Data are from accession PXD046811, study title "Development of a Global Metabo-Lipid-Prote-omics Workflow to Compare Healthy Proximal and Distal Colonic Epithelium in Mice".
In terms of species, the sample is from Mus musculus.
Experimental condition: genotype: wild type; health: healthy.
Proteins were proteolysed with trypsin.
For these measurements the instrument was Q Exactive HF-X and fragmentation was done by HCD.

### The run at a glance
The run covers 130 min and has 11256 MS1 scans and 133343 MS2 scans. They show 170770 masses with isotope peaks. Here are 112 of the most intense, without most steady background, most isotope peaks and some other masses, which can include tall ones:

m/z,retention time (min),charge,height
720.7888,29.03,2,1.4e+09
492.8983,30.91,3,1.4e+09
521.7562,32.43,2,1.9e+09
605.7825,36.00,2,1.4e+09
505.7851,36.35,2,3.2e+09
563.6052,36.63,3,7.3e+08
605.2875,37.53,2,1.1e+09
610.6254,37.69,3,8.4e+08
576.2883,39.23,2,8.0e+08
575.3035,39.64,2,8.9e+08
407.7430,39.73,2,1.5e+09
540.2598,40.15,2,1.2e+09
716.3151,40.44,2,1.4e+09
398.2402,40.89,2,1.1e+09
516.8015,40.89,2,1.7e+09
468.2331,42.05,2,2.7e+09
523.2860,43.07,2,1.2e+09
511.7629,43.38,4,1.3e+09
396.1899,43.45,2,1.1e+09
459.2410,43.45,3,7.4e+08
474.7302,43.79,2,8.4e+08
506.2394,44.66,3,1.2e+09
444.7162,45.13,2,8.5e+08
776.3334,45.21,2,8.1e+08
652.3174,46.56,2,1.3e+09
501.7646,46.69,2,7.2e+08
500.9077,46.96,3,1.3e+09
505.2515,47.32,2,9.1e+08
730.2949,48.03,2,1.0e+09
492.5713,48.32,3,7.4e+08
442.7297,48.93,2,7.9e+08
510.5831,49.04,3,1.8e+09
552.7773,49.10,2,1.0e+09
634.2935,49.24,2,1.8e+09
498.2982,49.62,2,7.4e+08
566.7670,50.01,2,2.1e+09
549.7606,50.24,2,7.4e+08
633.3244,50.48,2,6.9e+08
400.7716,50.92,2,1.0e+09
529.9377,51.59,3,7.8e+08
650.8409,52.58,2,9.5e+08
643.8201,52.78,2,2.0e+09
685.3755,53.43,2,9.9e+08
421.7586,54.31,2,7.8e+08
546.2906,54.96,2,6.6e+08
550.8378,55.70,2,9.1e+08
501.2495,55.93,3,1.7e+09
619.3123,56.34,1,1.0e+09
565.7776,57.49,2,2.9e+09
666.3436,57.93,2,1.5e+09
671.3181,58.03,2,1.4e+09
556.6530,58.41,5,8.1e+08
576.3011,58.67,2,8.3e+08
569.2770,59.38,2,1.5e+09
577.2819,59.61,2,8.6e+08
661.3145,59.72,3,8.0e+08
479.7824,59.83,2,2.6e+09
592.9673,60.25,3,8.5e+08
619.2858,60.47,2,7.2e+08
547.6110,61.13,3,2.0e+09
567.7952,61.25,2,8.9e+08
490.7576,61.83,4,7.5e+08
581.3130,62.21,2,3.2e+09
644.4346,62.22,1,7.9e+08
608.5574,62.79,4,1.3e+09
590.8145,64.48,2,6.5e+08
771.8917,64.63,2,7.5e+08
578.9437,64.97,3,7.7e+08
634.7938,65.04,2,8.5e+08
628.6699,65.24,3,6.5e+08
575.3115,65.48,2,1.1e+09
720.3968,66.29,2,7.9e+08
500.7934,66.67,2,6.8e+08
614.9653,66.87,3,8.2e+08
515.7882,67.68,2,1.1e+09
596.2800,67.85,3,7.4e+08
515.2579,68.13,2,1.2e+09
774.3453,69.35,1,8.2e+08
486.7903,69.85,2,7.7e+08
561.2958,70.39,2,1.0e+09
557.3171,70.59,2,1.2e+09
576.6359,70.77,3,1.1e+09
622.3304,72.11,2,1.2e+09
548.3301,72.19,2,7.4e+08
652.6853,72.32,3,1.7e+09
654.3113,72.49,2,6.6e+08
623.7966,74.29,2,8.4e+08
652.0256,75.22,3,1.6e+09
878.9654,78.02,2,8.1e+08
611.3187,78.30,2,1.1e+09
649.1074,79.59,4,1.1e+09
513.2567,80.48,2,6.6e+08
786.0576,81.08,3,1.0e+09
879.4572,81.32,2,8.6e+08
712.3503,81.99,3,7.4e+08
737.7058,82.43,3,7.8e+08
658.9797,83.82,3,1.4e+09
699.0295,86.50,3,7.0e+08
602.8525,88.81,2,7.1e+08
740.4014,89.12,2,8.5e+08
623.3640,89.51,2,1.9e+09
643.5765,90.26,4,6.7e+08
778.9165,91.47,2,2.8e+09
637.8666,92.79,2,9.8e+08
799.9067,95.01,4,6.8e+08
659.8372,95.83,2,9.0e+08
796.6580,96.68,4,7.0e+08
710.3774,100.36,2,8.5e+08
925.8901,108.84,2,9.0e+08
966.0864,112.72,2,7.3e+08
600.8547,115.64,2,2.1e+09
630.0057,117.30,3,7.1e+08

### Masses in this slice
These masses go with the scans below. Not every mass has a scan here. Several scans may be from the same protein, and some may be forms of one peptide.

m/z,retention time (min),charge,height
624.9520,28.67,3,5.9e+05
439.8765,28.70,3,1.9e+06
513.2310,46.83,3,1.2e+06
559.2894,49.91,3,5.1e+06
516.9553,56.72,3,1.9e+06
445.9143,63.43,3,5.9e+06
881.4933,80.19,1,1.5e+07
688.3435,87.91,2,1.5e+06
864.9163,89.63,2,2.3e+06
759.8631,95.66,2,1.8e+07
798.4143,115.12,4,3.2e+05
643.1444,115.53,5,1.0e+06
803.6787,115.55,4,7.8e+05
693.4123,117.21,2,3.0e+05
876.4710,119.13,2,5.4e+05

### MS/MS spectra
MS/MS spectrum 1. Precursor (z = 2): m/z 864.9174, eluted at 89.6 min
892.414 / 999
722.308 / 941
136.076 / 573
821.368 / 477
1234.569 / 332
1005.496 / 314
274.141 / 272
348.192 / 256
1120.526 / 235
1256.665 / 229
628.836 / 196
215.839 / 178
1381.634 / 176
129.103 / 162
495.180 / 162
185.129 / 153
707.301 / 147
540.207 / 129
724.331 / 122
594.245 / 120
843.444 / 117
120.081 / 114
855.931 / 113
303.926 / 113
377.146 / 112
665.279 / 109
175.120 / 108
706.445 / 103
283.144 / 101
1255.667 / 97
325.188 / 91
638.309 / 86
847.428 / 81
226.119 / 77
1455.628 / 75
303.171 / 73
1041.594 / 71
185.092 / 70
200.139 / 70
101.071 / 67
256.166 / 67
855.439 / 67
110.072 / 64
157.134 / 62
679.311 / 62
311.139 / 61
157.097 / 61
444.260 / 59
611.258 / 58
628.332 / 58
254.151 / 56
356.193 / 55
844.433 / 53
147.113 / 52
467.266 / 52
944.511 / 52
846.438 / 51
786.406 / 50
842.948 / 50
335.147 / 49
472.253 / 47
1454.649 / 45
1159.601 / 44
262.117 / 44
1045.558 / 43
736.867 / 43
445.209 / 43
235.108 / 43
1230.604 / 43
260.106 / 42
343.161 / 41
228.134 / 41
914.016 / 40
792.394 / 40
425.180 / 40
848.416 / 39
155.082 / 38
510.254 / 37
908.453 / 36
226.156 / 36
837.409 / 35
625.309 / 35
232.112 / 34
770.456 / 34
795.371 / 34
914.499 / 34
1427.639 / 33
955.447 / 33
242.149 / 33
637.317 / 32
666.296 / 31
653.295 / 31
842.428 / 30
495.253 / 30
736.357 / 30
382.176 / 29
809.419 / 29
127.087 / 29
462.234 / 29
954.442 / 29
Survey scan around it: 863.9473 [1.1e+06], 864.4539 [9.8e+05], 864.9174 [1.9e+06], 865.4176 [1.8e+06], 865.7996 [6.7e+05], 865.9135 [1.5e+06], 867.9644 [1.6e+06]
Identified fragments:
m/z 175.120: y1
m/z 335.147: y2
m/z 495.180: y3
m/z 594.245: y4
m/z 665.279: y5
m/z 722.308: y6
m/z 821.368: y7
m/z 892.414: y8
m/z 1005.496: y9
m/z 1120.526: y10
m/z 1234.569: y11
m/z 1381.634: y12
m/z 185.129: b2
m/z 348.192: b3
m/z 495.253: b4
m/z 724.331: b6
m/z 837.409: b7
m/z 908.453: b8
m/z 707.301: b6-17
m/z 157.134: a2
m/z 467.266: a4
m/z 809.419: a7
m/z 129.103: internal VG-28
m/z 157.097: internal VG
m/z 228.134: internal AVG
m/z 232.112: internal VC[Carbamidomethyl]-28
m/z 235.108: internal AY
m/z 260.106: internal VC[Carbamidomethyl]
m/z 262.117: internal FN
m/z 283.144: internal YF-28
m/z 311.139: internal YF
m/z 343.161: internal NDI
m/z 377.146: internal FND
m/z 382.176: internal AYF
m/z 425.180: internal YFN
m/z 540.207: internal YFND
m/z 120.081: immonium F
m/z 136.076: immonium Y
Ranking:
#1 LAYFNDIAVGAVC[Carbamidomethyl]C[Carbamidomethyl]R: 0.99

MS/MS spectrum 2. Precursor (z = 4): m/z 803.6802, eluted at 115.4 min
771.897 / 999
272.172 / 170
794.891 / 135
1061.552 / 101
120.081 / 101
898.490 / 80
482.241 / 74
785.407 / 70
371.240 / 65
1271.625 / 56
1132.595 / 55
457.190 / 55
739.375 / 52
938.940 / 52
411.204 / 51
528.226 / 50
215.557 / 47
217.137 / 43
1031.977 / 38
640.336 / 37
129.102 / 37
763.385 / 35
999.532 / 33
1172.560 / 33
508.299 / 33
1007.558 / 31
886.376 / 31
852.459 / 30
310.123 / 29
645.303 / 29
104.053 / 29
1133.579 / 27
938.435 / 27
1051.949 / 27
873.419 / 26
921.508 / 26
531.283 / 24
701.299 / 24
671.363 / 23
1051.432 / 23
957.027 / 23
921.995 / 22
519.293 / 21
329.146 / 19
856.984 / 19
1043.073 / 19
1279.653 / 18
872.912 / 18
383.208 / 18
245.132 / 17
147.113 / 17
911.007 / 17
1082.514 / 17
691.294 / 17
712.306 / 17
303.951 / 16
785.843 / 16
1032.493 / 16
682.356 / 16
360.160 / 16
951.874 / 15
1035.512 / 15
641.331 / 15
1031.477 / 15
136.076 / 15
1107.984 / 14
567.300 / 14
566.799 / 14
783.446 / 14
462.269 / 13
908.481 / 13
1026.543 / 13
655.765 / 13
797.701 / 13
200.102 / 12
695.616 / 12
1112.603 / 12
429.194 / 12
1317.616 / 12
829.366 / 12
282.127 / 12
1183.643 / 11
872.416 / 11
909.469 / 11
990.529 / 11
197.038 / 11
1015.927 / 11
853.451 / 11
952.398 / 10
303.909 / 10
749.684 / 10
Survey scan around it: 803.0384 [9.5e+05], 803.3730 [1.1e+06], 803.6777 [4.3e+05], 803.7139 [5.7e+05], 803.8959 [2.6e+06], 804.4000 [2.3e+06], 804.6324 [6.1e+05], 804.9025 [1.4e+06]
Identified fragments:
m/z 147.113: y1
m/z 783.446: y13^2
m/z 856.984: y14^2
m/z 921.508: y15^2
m/z 957.027: y16^2
m/z 1007.558: y17^2
m/z 1043.073: y18^2
m/z 245.132: b2
m/z 360.160: b3
m/z 1026.543: b10
m/z 129.102: y1-18
m/z 641.331: b13-18^2
m/z 217.137: a2
m/z 104.053: immonium M
m/z 120.081: immonium F
Ranking:
#1 MIDPVKEAAATATAEFLQLHLESVEELKK: 0.90
Apparently also in the isolation window: KYC[Carbamidomethyl]GSGFHGSDNLFSNMQALFIGYGPAFK, charge 4, m/z 804.13; its peaks: y4 462.269, y5 519.293, y6 682.356, y7 739.375, y8 852.459, y9 999.532

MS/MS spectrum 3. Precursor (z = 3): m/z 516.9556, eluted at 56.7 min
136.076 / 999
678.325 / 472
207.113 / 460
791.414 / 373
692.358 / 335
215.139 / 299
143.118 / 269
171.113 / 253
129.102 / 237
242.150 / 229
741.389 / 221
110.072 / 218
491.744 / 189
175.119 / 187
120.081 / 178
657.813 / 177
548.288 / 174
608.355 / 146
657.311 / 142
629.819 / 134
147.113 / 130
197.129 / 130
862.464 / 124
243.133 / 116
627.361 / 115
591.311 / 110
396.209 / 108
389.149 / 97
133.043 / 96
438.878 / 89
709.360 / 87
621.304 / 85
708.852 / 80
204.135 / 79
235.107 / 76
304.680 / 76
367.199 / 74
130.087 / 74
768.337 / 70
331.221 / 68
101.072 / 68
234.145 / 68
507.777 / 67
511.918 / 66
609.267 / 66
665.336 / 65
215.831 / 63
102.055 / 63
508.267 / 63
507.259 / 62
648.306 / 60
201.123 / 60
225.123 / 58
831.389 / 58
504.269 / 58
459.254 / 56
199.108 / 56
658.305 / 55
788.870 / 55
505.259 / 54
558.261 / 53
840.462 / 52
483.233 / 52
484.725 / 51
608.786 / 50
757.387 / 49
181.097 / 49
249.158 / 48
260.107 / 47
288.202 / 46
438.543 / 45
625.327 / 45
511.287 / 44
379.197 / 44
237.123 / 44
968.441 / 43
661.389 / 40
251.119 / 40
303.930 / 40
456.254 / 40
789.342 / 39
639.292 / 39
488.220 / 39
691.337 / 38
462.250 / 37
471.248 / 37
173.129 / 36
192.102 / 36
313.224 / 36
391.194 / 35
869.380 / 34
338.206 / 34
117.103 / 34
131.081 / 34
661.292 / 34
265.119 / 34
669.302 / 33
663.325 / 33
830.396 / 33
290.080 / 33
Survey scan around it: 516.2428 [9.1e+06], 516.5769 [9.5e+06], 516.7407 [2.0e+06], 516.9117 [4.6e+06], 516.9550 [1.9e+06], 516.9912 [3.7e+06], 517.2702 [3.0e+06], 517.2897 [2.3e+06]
Identified fragments:
m/z 147.113: y1
m/z 608.355: y5
m/z 304.680: y5^2
m/z 462.250: y8^2
m/z 456.254: b4
m/z 741.389: b7
m/z 840.462: b8
m/z 471.248: b9^2
m/z 129.102: y1-18
m/z 130.087: y1-17
m/z 511.287: parent-17^3
m/z 102.055: immonium E
m/z 110.072: immonium H
Ranking:
#1 GRIELGDVTPHNIK: 0.90
Apparently also in the isolation window: ELLGNC[Carbamidomethyl]LSK, charge 2, m/z 517.27; its peaks: y2 234.145, b2 243.133, y4 507.259, y5 621.304, y6 678.325, y7 791.414

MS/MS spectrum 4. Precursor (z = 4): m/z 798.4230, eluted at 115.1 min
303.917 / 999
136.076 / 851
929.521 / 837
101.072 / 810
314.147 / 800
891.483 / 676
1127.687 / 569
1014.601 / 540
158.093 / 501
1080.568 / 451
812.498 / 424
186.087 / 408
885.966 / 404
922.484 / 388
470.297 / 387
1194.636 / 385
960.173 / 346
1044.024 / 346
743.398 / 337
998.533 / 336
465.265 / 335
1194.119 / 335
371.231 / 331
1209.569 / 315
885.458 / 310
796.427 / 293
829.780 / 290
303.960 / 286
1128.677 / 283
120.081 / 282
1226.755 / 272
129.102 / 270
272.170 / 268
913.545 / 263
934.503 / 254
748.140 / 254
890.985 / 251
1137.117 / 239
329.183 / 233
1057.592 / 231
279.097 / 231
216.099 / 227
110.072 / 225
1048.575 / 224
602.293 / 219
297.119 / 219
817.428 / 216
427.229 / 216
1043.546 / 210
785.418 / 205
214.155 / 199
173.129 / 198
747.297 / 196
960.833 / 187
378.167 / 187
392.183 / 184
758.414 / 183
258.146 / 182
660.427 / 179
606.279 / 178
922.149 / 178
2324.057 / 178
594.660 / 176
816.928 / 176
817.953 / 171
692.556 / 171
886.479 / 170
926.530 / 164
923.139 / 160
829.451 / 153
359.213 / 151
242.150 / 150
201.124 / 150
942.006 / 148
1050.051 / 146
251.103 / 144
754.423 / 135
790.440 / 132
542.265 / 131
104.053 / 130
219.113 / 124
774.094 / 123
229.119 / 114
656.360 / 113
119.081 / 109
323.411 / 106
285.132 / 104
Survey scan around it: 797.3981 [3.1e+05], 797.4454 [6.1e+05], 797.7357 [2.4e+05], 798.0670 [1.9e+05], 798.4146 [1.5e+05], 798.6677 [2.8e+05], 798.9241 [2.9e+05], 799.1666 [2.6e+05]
Identified fragments:
m/z 272.170: y2
m/z 660.427: y5
m/z 929.521: y8
m/z 465.265: y8^2
m/z 1057.592: y9
m/z 743.398: y13^2
m/z 816.928: y14^2
m/z 885.458: y15^2
m/z 942.006: y16^2
m/z 998.533: y17^2
m/z 1194.119: y20^2
m/z 796.427: y20^3
m/z 829.451: y21^3
m/z 922.149: y23^3
m/z 186.087: b2
m/z 314.147: b3
m/z 427.229: b4
m/z 542.265: b5
m/z 758.414: y6-17
m/z 297.119: b3-17
m/z 158.093: a2
m/z 378.167: internal DYV
m/z 392.183: internal LDY
m/z 101.072: immonium Q
m/z 104.053: immonium M
m/z 110.072: immonium H
m/z 120.081: immonium F
m/z 136.076: immonium Y
m/z 817.428: y14^2 iso1
m/z 829.780: y21^3 iso1
m/z 885.966: y15^2 iso1
m/z 922.484: y23^3 iso1
Ranking:
#1 NAQLDYVDLYIIHFPM[Oxidation]ALQPGDKLFPR: 0.90

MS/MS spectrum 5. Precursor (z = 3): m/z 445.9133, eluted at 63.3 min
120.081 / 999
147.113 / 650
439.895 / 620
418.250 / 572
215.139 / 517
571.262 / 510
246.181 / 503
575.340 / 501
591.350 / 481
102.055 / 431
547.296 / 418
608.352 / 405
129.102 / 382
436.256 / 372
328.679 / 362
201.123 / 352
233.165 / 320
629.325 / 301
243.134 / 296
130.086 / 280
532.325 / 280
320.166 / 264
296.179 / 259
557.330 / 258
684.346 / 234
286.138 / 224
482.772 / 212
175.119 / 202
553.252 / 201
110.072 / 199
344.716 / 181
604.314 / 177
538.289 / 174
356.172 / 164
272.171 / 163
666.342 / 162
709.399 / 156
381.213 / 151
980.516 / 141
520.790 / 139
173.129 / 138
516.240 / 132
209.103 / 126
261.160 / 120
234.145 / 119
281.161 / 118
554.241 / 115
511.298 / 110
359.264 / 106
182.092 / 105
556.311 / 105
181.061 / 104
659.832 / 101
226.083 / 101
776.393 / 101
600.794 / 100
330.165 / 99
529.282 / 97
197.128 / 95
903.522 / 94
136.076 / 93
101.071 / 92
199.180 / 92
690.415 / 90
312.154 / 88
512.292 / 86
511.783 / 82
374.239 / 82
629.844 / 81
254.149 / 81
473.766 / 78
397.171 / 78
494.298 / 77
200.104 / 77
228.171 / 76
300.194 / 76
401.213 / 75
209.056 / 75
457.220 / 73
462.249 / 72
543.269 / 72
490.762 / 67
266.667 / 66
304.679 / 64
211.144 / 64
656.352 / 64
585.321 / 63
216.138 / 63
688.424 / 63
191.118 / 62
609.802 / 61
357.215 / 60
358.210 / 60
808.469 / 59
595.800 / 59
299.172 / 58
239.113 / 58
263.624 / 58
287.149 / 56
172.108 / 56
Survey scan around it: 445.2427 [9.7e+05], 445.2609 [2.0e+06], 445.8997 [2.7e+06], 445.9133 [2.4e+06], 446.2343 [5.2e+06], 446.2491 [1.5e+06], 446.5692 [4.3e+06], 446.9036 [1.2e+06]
Relative to scan 3, the neutral mass is about 213.13 Da lighter. Recurring here: scan 3's y1, y5, y5^2 and y8^2. Moved by the same mass: that scan's b4 to 243.134 (b2 here).
Identified fragments:
m/z 147.113: y1
m/z 374.239: y3
m/z 511.298: y4
m/z 608.352: y5
m/z 304.679: y5^2
m/z 709.399: y6
m/z 808.469: y7
m/z 462.249: y8^2
m/z 980.516: y9
m/z 490.762: y9^2
m/z 243.134: b2
m/z 129.102: y1-18
m/z 130.086: y1-17
m/z 357.215: y3-17
m/z 215.139: a2
m/z 286.138: internal LGD
m/z 102.055: immonium E
m/z 110.072: immonium H
Ranking:
#1 IELGDVTPHNIK: 0.99
Apparently also in the isolation window: LFIDEPR, charge 2, m/z 445.24; its peaks: y1 175.119, b2 261.160, y2 272.171, y3 401.213, y4 516.240, y5 629.325, y6 776.393

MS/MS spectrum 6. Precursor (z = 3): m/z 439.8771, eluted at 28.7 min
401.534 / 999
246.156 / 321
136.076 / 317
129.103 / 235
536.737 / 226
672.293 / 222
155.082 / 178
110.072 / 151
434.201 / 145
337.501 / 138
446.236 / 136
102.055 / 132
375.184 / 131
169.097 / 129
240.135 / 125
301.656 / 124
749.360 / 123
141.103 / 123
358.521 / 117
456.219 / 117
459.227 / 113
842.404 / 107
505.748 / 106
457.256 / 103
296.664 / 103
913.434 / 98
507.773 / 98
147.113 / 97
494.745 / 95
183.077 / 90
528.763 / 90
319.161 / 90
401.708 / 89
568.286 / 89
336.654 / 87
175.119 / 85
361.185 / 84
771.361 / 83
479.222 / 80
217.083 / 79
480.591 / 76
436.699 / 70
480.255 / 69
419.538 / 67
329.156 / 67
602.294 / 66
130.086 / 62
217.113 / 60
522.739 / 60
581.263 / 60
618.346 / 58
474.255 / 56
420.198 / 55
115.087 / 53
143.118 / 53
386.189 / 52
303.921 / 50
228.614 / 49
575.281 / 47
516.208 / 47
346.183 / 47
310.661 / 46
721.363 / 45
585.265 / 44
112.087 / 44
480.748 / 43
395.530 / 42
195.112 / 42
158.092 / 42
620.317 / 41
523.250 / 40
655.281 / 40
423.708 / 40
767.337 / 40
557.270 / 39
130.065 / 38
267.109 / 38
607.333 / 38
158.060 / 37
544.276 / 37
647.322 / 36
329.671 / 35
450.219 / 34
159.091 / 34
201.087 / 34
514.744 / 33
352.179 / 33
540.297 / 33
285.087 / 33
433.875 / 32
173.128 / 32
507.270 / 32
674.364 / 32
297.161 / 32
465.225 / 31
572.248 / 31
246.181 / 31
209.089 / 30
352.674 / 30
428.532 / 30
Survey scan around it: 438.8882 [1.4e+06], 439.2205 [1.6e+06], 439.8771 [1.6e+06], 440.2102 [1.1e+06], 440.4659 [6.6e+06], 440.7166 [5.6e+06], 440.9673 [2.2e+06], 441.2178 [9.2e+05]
Identified fragments: nothing assigned
Ranking: no reliable match

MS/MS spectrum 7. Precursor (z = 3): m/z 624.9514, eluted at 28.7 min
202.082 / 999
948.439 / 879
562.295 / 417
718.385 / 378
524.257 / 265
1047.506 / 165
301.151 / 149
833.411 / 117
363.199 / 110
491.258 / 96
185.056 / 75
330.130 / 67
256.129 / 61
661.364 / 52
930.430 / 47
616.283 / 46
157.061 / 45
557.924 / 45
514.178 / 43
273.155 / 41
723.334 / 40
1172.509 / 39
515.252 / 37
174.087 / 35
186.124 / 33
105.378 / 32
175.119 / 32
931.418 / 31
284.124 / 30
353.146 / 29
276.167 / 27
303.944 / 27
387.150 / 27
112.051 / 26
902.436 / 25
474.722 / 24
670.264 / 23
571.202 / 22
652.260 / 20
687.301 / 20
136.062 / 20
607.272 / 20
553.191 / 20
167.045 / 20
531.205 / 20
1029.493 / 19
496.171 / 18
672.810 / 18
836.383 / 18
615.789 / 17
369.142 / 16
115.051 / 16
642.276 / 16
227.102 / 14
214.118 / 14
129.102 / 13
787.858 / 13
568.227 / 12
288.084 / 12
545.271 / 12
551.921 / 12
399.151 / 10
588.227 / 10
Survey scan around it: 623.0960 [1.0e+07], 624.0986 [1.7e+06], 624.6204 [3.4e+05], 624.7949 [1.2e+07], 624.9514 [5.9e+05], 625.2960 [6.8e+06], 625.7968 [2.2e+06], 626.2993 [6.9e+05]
Identified fragments:
m/z 175.119: y1
m/z 515.252: y8^2
m/z 672.810: y11^2
m/z 723.334: y12^2
m/z 787.858: y13^2
m/z 836.383: y14^2
m/z 557.924: y14^3
Ranking:
#1 EAPETGEETQNEEPRR picked at isotope +1: 0.90

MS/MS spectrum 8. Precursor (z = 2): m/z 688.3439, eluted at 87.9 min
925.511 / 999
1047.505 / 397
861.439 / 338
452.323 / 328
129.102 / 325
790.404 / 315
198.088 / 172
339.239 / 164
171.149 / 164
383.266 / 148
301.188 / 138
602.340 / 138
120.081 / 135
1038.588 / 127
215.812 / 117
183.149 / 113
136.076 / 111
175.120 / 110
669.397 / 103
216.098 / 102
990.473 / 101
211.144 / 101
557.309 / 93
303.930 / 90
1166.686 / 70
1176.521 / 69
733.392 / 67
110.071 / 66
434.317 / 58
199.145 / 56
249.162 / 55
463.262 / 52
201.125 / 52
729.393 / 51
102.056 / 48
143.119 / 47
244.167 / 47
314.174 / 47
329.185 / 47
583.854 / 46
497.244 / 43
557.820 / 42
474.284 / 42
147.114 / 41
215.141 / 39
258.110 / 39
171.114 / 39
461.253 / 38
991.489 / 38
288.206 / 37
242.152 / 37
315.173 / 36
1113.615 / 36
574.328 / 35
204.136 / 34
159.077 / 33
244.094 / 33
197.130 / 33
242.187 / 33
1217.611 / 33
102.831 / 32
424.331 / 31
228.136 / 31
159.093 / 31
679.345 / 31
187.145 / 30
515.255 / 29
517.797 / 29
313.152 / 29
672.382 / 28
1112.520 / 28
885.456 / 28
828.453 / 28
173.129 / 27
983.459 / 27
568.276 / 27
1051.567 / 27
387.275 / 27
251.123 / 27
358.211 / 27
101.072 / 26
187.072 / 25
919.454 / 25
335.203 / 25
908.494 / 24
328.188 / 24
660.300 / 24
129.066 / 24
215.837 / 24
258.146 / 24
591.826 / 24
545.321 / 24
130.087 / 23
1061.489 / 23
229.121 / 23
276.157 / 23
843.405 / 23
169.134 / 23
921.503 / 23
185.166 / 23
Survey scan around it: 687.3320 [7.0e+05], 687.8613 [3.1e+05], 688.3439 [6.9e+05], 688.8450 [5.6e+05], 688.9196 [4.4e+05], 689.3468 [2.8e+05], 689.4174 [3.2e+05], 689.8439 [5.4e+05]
Identified fragments:
m/z 175.120: y1
m/z 288.206: y2
m/z 474.284: y3
m/z 545.321: y4
m/z 602.340: y5
m/z 733.392: y6
m/z 790.404: y7
m/z 861.439: y8
m/z 990.473: y9
m/z 1047.505: y10
m/z 1217.611: y12
m/z 159.077: b2
m/z 216.098: b3
m/z 329.185: b4
m/z 515.255: b6
m/z 198.088: b3-18
m/z 497.244: b6-18
m/z 568.276: b7-18
m/z 301.188: a4
m/z 679.345: parent-18^2
m/z 228.136: internal GLG
m/z 258.110: internal GEA
m/z 258.146: internal SGL
m/z 102.056: immonium E
m/z 159.093: immonium W
Ranking:
#1 ASGLGEAGMGAWLR: 0.99

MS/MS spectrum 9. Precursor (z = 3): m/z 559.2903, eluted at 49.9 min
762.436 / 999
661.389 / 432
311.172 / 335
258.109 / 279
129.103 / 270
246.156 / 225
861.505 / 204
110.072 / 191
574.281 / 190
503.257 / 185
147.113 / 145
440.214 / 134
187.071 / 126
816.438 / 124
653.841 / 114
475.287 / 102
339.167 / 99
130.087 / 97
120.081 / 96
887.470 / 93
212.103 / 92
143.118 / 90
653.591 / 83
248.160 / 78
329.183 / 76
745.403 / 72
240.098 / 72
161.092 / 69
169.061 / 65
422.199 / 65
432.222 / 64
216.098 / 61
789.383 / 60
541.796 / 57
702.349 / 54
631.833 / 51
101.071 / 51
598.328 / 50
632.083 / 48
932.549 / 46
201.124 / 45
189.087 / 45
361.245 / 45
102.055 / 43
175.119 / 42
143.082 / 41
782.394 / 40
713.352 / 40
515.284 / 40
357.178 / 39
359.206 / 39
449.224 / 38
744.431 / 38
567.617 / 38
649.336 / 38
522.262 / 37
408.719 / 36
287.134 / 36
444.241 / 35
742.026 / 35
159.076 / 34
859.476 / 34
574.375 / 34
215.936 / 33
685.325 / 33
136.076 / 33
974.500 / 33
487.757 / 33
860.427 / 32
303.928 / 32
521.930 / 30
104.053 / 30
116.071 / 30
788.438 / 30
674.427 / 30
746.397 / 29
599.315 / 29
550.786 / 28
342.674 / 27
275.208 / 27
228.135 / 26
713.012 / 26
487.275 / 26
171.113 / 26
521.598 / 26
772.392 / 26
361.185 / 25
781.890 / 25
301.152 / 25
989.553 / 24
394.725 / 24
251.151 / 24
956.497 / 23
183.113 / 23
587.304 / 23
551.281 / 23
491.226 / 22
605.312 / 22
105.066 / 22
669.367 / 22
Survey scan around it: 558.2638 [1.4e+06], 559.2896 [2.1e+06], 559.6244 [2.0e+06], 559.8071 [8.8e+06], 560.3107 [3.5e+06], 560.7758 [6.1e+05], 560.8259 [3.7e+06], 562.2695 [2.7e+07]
Identified fragments:
m/z 175.119: y1
m/z 246.156: y2
m/z 361.185: y3
m/z 432.222: y4
m/z 503.257: y5
m/z 702.349: y7
m/z 789.383: y8
m/z 860.427: y9
m/z 598.328: b5
m/z 745.403: b6
m/z 816.438: b7
m/z 408.719: b7^2
m/z 887.470: b8
m/z 444.241: b8^2
m/z 974.500: b9
m/z 487.757: b9^2
m/z 587.304: b11^2
m/z 685.325: y7-17
m/z 342.674: y7-18^2
m/z 422.199: y9-17^2
m/z 956.497: b9-18
m/z 649.336: b13-18^2
m/z 788.438: a7
m/z 859.476: a8
m/z 101.071: immonium Q
m/z 102.055: immonium E
m/z 120.081: immonium F
Ranking:
#1 ALRQEFAASQAAADAR: 0.99
Apparently also in the isolation window: EGAVTSVNLTK, charge 2, m/z 559.81; its peaks: y1 147.113, b2 187.071, y2 248.160, b3 258.109, b4 357.178, y3 361.245, y4 475.287, y6 661.389, y7 762.436, y8 861.505

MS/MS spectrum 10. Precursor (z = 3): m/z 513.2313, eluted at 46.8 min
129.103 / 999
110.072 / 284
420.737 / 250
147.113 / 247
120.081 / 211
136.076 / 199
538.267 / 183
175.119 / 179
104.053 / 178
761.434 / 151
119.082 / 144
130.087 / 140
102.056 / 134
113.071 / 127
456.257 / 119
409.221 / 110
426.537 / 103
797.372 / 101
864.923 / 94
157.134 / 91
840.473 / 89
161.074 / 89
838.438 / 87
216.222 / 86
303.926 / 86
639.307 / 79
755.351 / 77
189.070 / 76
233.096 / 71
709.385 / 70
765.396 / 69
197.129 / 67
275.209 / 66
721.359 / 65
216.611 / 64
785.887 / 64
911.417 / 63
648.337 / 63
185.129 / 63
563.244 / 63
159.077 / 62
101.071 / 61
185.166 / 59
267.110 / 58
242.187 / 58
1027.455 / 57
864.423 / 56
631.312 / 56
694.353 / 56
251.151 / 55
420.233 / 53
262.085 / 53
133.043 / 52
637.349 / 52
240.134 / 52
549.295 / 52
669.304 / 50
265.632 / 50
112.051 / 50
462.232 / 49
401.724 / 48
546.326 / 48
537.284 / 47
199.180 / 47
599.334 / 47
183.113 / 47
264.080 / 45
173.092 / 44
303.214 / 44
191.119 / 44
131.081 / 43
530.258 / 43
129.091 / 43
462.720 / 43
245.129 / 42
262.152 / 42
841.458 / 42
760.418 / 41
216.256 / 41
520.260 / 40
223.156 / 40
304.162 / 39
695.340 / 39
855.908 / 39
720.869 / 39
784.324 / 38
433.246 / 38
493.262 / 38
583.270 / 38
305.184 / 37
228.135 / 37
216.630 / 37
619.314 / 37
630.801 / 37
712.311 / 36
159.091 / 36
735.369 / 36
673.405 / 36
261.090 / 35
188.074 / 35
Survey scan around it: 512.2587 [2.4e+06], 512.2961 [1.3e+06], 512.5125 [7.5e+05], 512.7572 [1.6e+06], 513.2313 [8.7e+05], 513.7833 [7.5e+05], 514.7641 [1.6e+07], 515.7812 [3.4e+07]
Identified fragments:
m/z 175.119: y1
m/z 409.221: y3
m/z 538.267: y4
m/z 669.304: y5
m/z 784.324: y6
m/z 1027.455: y8
m/z 639.307: y10^2
m/z 426.537: y10^3
m/z 261.090: b2
m/z 520.260: y4-18
m/z 233.096: a2
m/z 102.056: immonium E
m/z 104.053: immonium M
m/z 110.072: immonium H
m/z 136.076: immonium Y
Ranking:
#1 MEHLKDDMEAYR: 0.99

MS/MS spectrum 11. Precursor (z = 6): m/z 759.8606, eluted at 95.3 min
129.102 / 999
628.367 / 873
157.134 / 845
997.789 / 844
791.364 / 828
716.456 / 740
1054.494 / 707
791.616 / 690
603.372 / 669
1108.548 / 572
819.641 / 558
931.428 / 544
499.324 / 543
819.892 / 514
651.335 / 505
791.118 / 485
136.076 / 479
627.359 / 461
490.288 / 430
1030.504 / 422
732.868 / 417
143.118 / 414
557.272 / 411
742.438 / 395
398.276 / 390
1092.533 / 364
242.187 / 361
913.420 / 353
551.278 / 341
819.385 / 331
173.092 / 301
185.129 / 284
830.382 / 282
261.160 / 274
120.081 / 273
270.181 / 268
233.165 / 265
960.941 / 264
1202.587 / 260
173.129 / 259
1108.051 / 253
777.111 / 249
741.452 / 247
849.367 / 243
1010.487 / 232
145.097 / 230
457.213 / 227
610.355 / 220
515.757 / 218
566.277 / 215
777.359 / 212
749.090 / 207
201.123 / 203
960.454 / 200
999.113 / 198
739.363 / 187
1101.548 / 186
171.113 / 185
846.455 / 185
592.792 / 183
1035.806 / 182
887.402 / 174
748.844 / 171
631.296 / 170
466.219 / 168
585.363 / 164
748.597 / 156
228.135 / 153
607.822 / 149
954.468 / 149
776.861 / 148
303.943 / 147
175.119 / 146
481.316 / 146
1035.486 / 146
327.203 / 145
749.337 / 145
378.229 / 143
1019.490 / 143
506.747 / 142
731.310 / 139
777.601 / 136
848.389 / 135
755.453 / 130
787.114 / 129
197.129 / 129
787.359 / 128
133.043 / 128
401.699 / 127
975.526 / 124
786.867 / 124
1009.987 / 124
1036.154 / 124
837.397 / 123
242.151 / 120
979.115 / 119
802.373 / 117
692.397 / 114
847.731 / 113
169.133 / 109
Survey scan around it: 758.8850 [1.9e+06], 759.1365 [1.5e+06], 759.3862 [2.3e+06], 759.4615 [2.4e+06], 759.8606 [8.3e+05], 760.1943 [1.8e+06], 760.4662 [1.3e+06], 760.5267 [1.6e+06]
Identified fragments: nothing assigned
Ranking: not identified

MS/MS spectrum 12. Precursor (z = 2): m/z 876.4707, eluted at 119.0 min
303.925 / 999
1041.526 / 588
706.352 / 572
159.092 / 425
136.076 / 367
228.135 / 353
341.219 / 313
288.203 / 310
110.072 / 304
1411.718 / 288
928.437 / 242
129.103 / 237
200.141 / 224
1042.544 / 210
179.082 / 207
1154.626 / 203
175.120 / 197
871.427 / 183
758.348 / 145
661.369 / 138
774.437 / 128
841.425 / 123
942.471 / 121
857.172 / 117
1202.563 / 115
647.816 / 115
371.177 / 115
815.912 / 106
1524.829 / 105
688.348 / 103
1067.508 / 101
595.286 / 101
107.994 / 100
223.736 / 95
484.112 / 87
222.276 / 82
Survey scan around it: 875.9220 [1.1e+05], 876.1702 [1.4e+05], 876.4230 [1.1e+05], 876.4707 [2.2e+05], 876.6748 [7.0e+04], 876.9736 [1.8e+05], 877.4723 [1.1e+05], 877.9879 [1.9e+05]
Identified fragments:
m/z 175.120: y1
m/z 595.286: y4
m/z 758.348: y5
m/z 871.427: y6
m/z 1041.526: y8
m/z 1154.626: y9
m/z 1411.718: y11
m/z 1524.829: y12
m/z 228.135: b2
m/z 341.219: b3
m/z 200.141: a2
m/z 136.076: immonium Y
Ranking:
#1 NLIEQIGLLYQEYR: 0.99

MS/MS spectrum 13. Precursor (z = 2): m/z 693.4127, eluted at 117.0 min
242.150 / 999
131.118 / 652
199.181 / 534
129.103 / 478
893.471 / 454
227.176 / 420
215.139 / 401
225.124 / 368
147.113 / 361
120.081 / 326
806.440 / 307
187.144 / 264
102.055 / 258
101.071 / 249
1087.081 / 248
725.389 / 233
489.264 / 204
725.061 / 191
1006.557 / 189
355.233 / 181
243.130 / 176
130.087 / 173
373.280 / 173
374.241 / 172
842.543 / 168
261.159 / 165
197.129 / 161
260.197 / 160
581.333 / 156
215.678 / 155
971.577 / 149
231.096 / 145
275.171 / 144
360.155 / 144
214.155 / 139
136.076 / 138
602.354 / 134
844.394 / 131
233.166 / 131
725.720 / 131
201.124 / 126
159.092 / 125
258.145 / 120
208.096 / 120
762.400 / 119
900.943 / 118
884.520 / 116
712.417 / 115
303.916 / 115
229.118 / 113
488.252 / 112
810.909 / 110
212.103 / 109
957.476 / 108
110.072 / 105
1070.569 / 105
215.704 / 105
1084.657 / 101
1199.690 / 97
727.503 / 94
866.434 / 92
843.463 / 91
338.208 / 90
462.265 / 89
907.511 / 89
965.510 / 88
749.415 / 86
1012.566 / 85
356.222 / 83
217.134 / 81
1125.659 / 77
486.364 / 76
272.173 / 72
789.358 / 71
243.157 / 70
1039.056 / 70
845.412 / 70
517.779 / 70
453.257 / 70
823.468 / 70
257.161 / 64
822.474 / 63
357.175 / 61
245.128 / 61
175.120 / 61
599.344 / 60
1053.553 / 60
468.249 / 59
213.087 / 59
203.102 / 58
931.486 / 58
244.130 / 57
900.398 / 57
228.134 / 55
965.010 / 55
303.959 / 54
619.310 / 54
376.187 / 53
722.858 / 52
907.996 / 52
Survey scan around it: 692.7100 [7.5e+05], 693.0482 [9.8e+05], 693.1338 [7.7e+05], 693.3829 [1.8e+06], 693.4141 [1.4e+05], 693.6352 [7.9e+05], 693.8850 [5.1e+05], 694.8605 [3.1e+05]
Identified fragments:
m/z 175.120: y1
m/z 272.173: y2
m/z 884.520: y8
m/z 1012.566: y9
m/z 1125.659: y10
m/z 261.159: b2
m/z 374.241: b3
m/z 233.166: a2
m/z 101.071: immonium Q
m/z 102.055: immonium E
m/z 120.081: immonium F
Ranking:
#1 LFIQSLEGLLPR: 0.90
Apparently also in the isolation window: LQLLEPFDKWDGKDLEDLQILIK, charge 4, m/z 693.13; its peaks: y1 147.113, b2 242.150, y2 260.197, b3 355.233, y3 373.280, y4 486.364, y6 727.503, y8 971.577, y9 1084.657, y10 1199.690

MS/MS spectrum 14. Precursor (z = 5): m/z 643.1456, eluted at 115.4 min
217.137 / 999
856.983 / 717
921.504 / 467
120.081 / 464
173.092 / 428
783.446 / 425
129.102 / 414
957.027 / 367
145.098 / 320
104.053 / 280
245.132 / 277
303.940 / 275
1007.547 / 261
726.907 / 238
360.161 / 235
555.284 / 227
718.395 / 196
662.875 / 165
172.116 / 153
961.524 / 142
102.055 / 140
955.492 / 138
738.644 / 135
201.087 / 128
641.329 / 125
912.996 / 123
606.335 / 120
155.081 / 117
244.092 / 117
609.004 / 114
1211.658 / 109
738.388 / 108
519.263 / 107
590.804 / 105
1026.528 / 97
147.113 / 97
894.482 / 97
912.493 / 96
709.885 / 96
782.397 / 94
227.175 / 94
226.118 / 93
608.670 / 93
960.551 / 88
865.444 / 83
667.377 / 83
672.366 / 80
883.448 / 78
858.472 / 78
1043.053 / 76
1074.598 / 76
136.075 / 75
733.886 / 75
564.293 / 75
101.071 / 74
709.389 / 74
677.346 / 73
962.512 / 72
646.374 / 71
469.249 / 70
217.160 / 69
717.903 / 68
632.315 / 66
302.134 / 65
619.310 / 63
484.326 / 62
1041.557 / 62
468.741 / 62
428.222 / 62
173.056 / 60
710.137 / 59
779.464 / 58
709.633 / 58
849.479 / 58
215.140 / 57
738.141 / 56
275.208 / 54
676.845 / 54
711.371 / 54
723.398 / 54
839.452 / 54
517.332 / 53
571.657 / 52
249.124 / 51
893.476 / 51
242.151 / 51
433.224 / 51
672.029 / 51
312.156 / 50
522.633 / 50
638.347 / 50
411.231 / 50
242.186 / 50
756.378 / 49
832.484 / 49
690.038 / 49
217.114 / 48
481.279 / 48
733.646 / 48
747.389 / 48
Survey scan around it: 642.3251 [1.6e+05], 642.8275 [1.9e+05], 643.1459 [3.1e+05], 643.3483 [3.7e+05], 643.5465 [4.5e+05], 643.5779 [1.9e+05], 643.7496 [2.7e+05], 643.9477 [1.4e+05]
Same neutral mass as scan 2, at another charge and at about the same time. Shared peaks include that scan's b10, y1, y13^2, y14^2, y15^2, y16^2, y17^2 and y18^2.
Identified fragments:
m/z 147.113: y1
m/z 275.208: y2
m/z 517.332: y4
m/z 646.374: y5
m/z 832.484: y7
m/z 961.524: y8
m/z 1074.598: y9
m/z 1211.658: y10
m/z 606.335: y10^2
m/z 662.875: y11^2
m/z 726.907: y12^2
m/z 783.446: y13^2
m/z 522.633: y13^3
m/z 856.983: y14^2
m/z 571.657: y14^3
m/z 921.504: y15^2
m/z 957.027: y16^2
m/z 638.347: y16^3
m/z 1007.547: y17^2
m/z 672.029: y17^3
m/z 1043.053: y18^2
m/z 245.132: b2
m/z 360.161: b3
m/z 955.492: b9
m/z 1026.528: b10
m/z 564.293: b11^2
m/z 129.102: y1-18
m/z 717.903: y12-18^2
m/z 718.395: y12-17^2
m/z 912.493: y15-18^2
m/z 912.996: y15-17^2
m/z 469.249: b9-18^2
m/z 555.284: b11-18^2
m/z 590.804: b12-18^2
m/z 641.329: b13-18^2
m/z 676.845: b14-18^2
m/z 677.346: b14-17^2
m/z 217.137: a2
m/z 145.098: internal AT-28
m/z 155.081: internal AT-18
m/z 173.092: internal AT
m/z 201.087: internal EA
m/z 242.151: internal LQ
m/z 242.186: internal LK
m/z 302.134: internal TAE
m/z 312.156: internal DPV
m/z 101.071: immonium Q
m/z 102.055: immonium E
m/z 104.053: immonium M
m/z 120.081: immonium F
m/z 672.366: y17^3 iso1
Ranking:
#1 MIDPVKEAAATATAEFLQLHLESVEELKK: 0.99

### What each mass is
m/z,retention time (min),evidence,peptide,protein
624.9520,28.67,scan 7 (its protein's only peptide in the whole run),EAPETGEETQNEEPRR picked at isotope +1,Ngef (rests on one peptide)
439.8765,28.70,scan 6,unassigned,-
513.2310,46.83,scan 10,MEHLKDDMEAYR,Tbc1d2
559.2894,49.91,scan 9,ALRQEFAASQAAADAR,Pam16
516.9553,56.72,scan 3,GRIELGDVTPHNIK,a variant or close relative of Naa50
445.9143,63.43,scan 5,IELGDVTPHNIK,Naa50
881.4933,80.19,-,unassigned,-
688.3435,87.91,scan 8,ASGLGEAGMGAWLR,Inppl1
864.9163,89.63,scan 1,LAYFNDIAVGAVC[Carbamidomethyl]C[Carbamidomethyl]R,Naa50
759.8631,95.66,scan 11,unassigned,-
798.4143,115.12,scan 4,NAQLDYVDLYIIHFPM[Oxidation]ALQPGDKLFPR,Akr1c14
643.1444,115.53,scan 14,MIDPVKEAAATATAEFLQLHLESVEELKK,Stx17
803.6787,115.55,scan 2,MIDPVKEAAATATAEFLQLHLESVEELKK,Stx17
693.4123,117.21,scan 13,LFIQSLEGLLPR,Arfgef3
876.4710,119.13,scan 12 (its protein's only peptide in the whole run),NLIEQIGLLYQEYR,Ngef (rests on one peptide)

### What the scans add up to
- Scans 1, 3 and 5: 3 peptides of N-alpha-acetyltransferase 50 (Naa50, Q6PGB6) or of its close relatives.
- Scans 7 and 12: 2 peptides of Ephexin-1 (Ngef, Q8CHT1). These scans cover residues 40-55 and 168-181 of its 710 residues.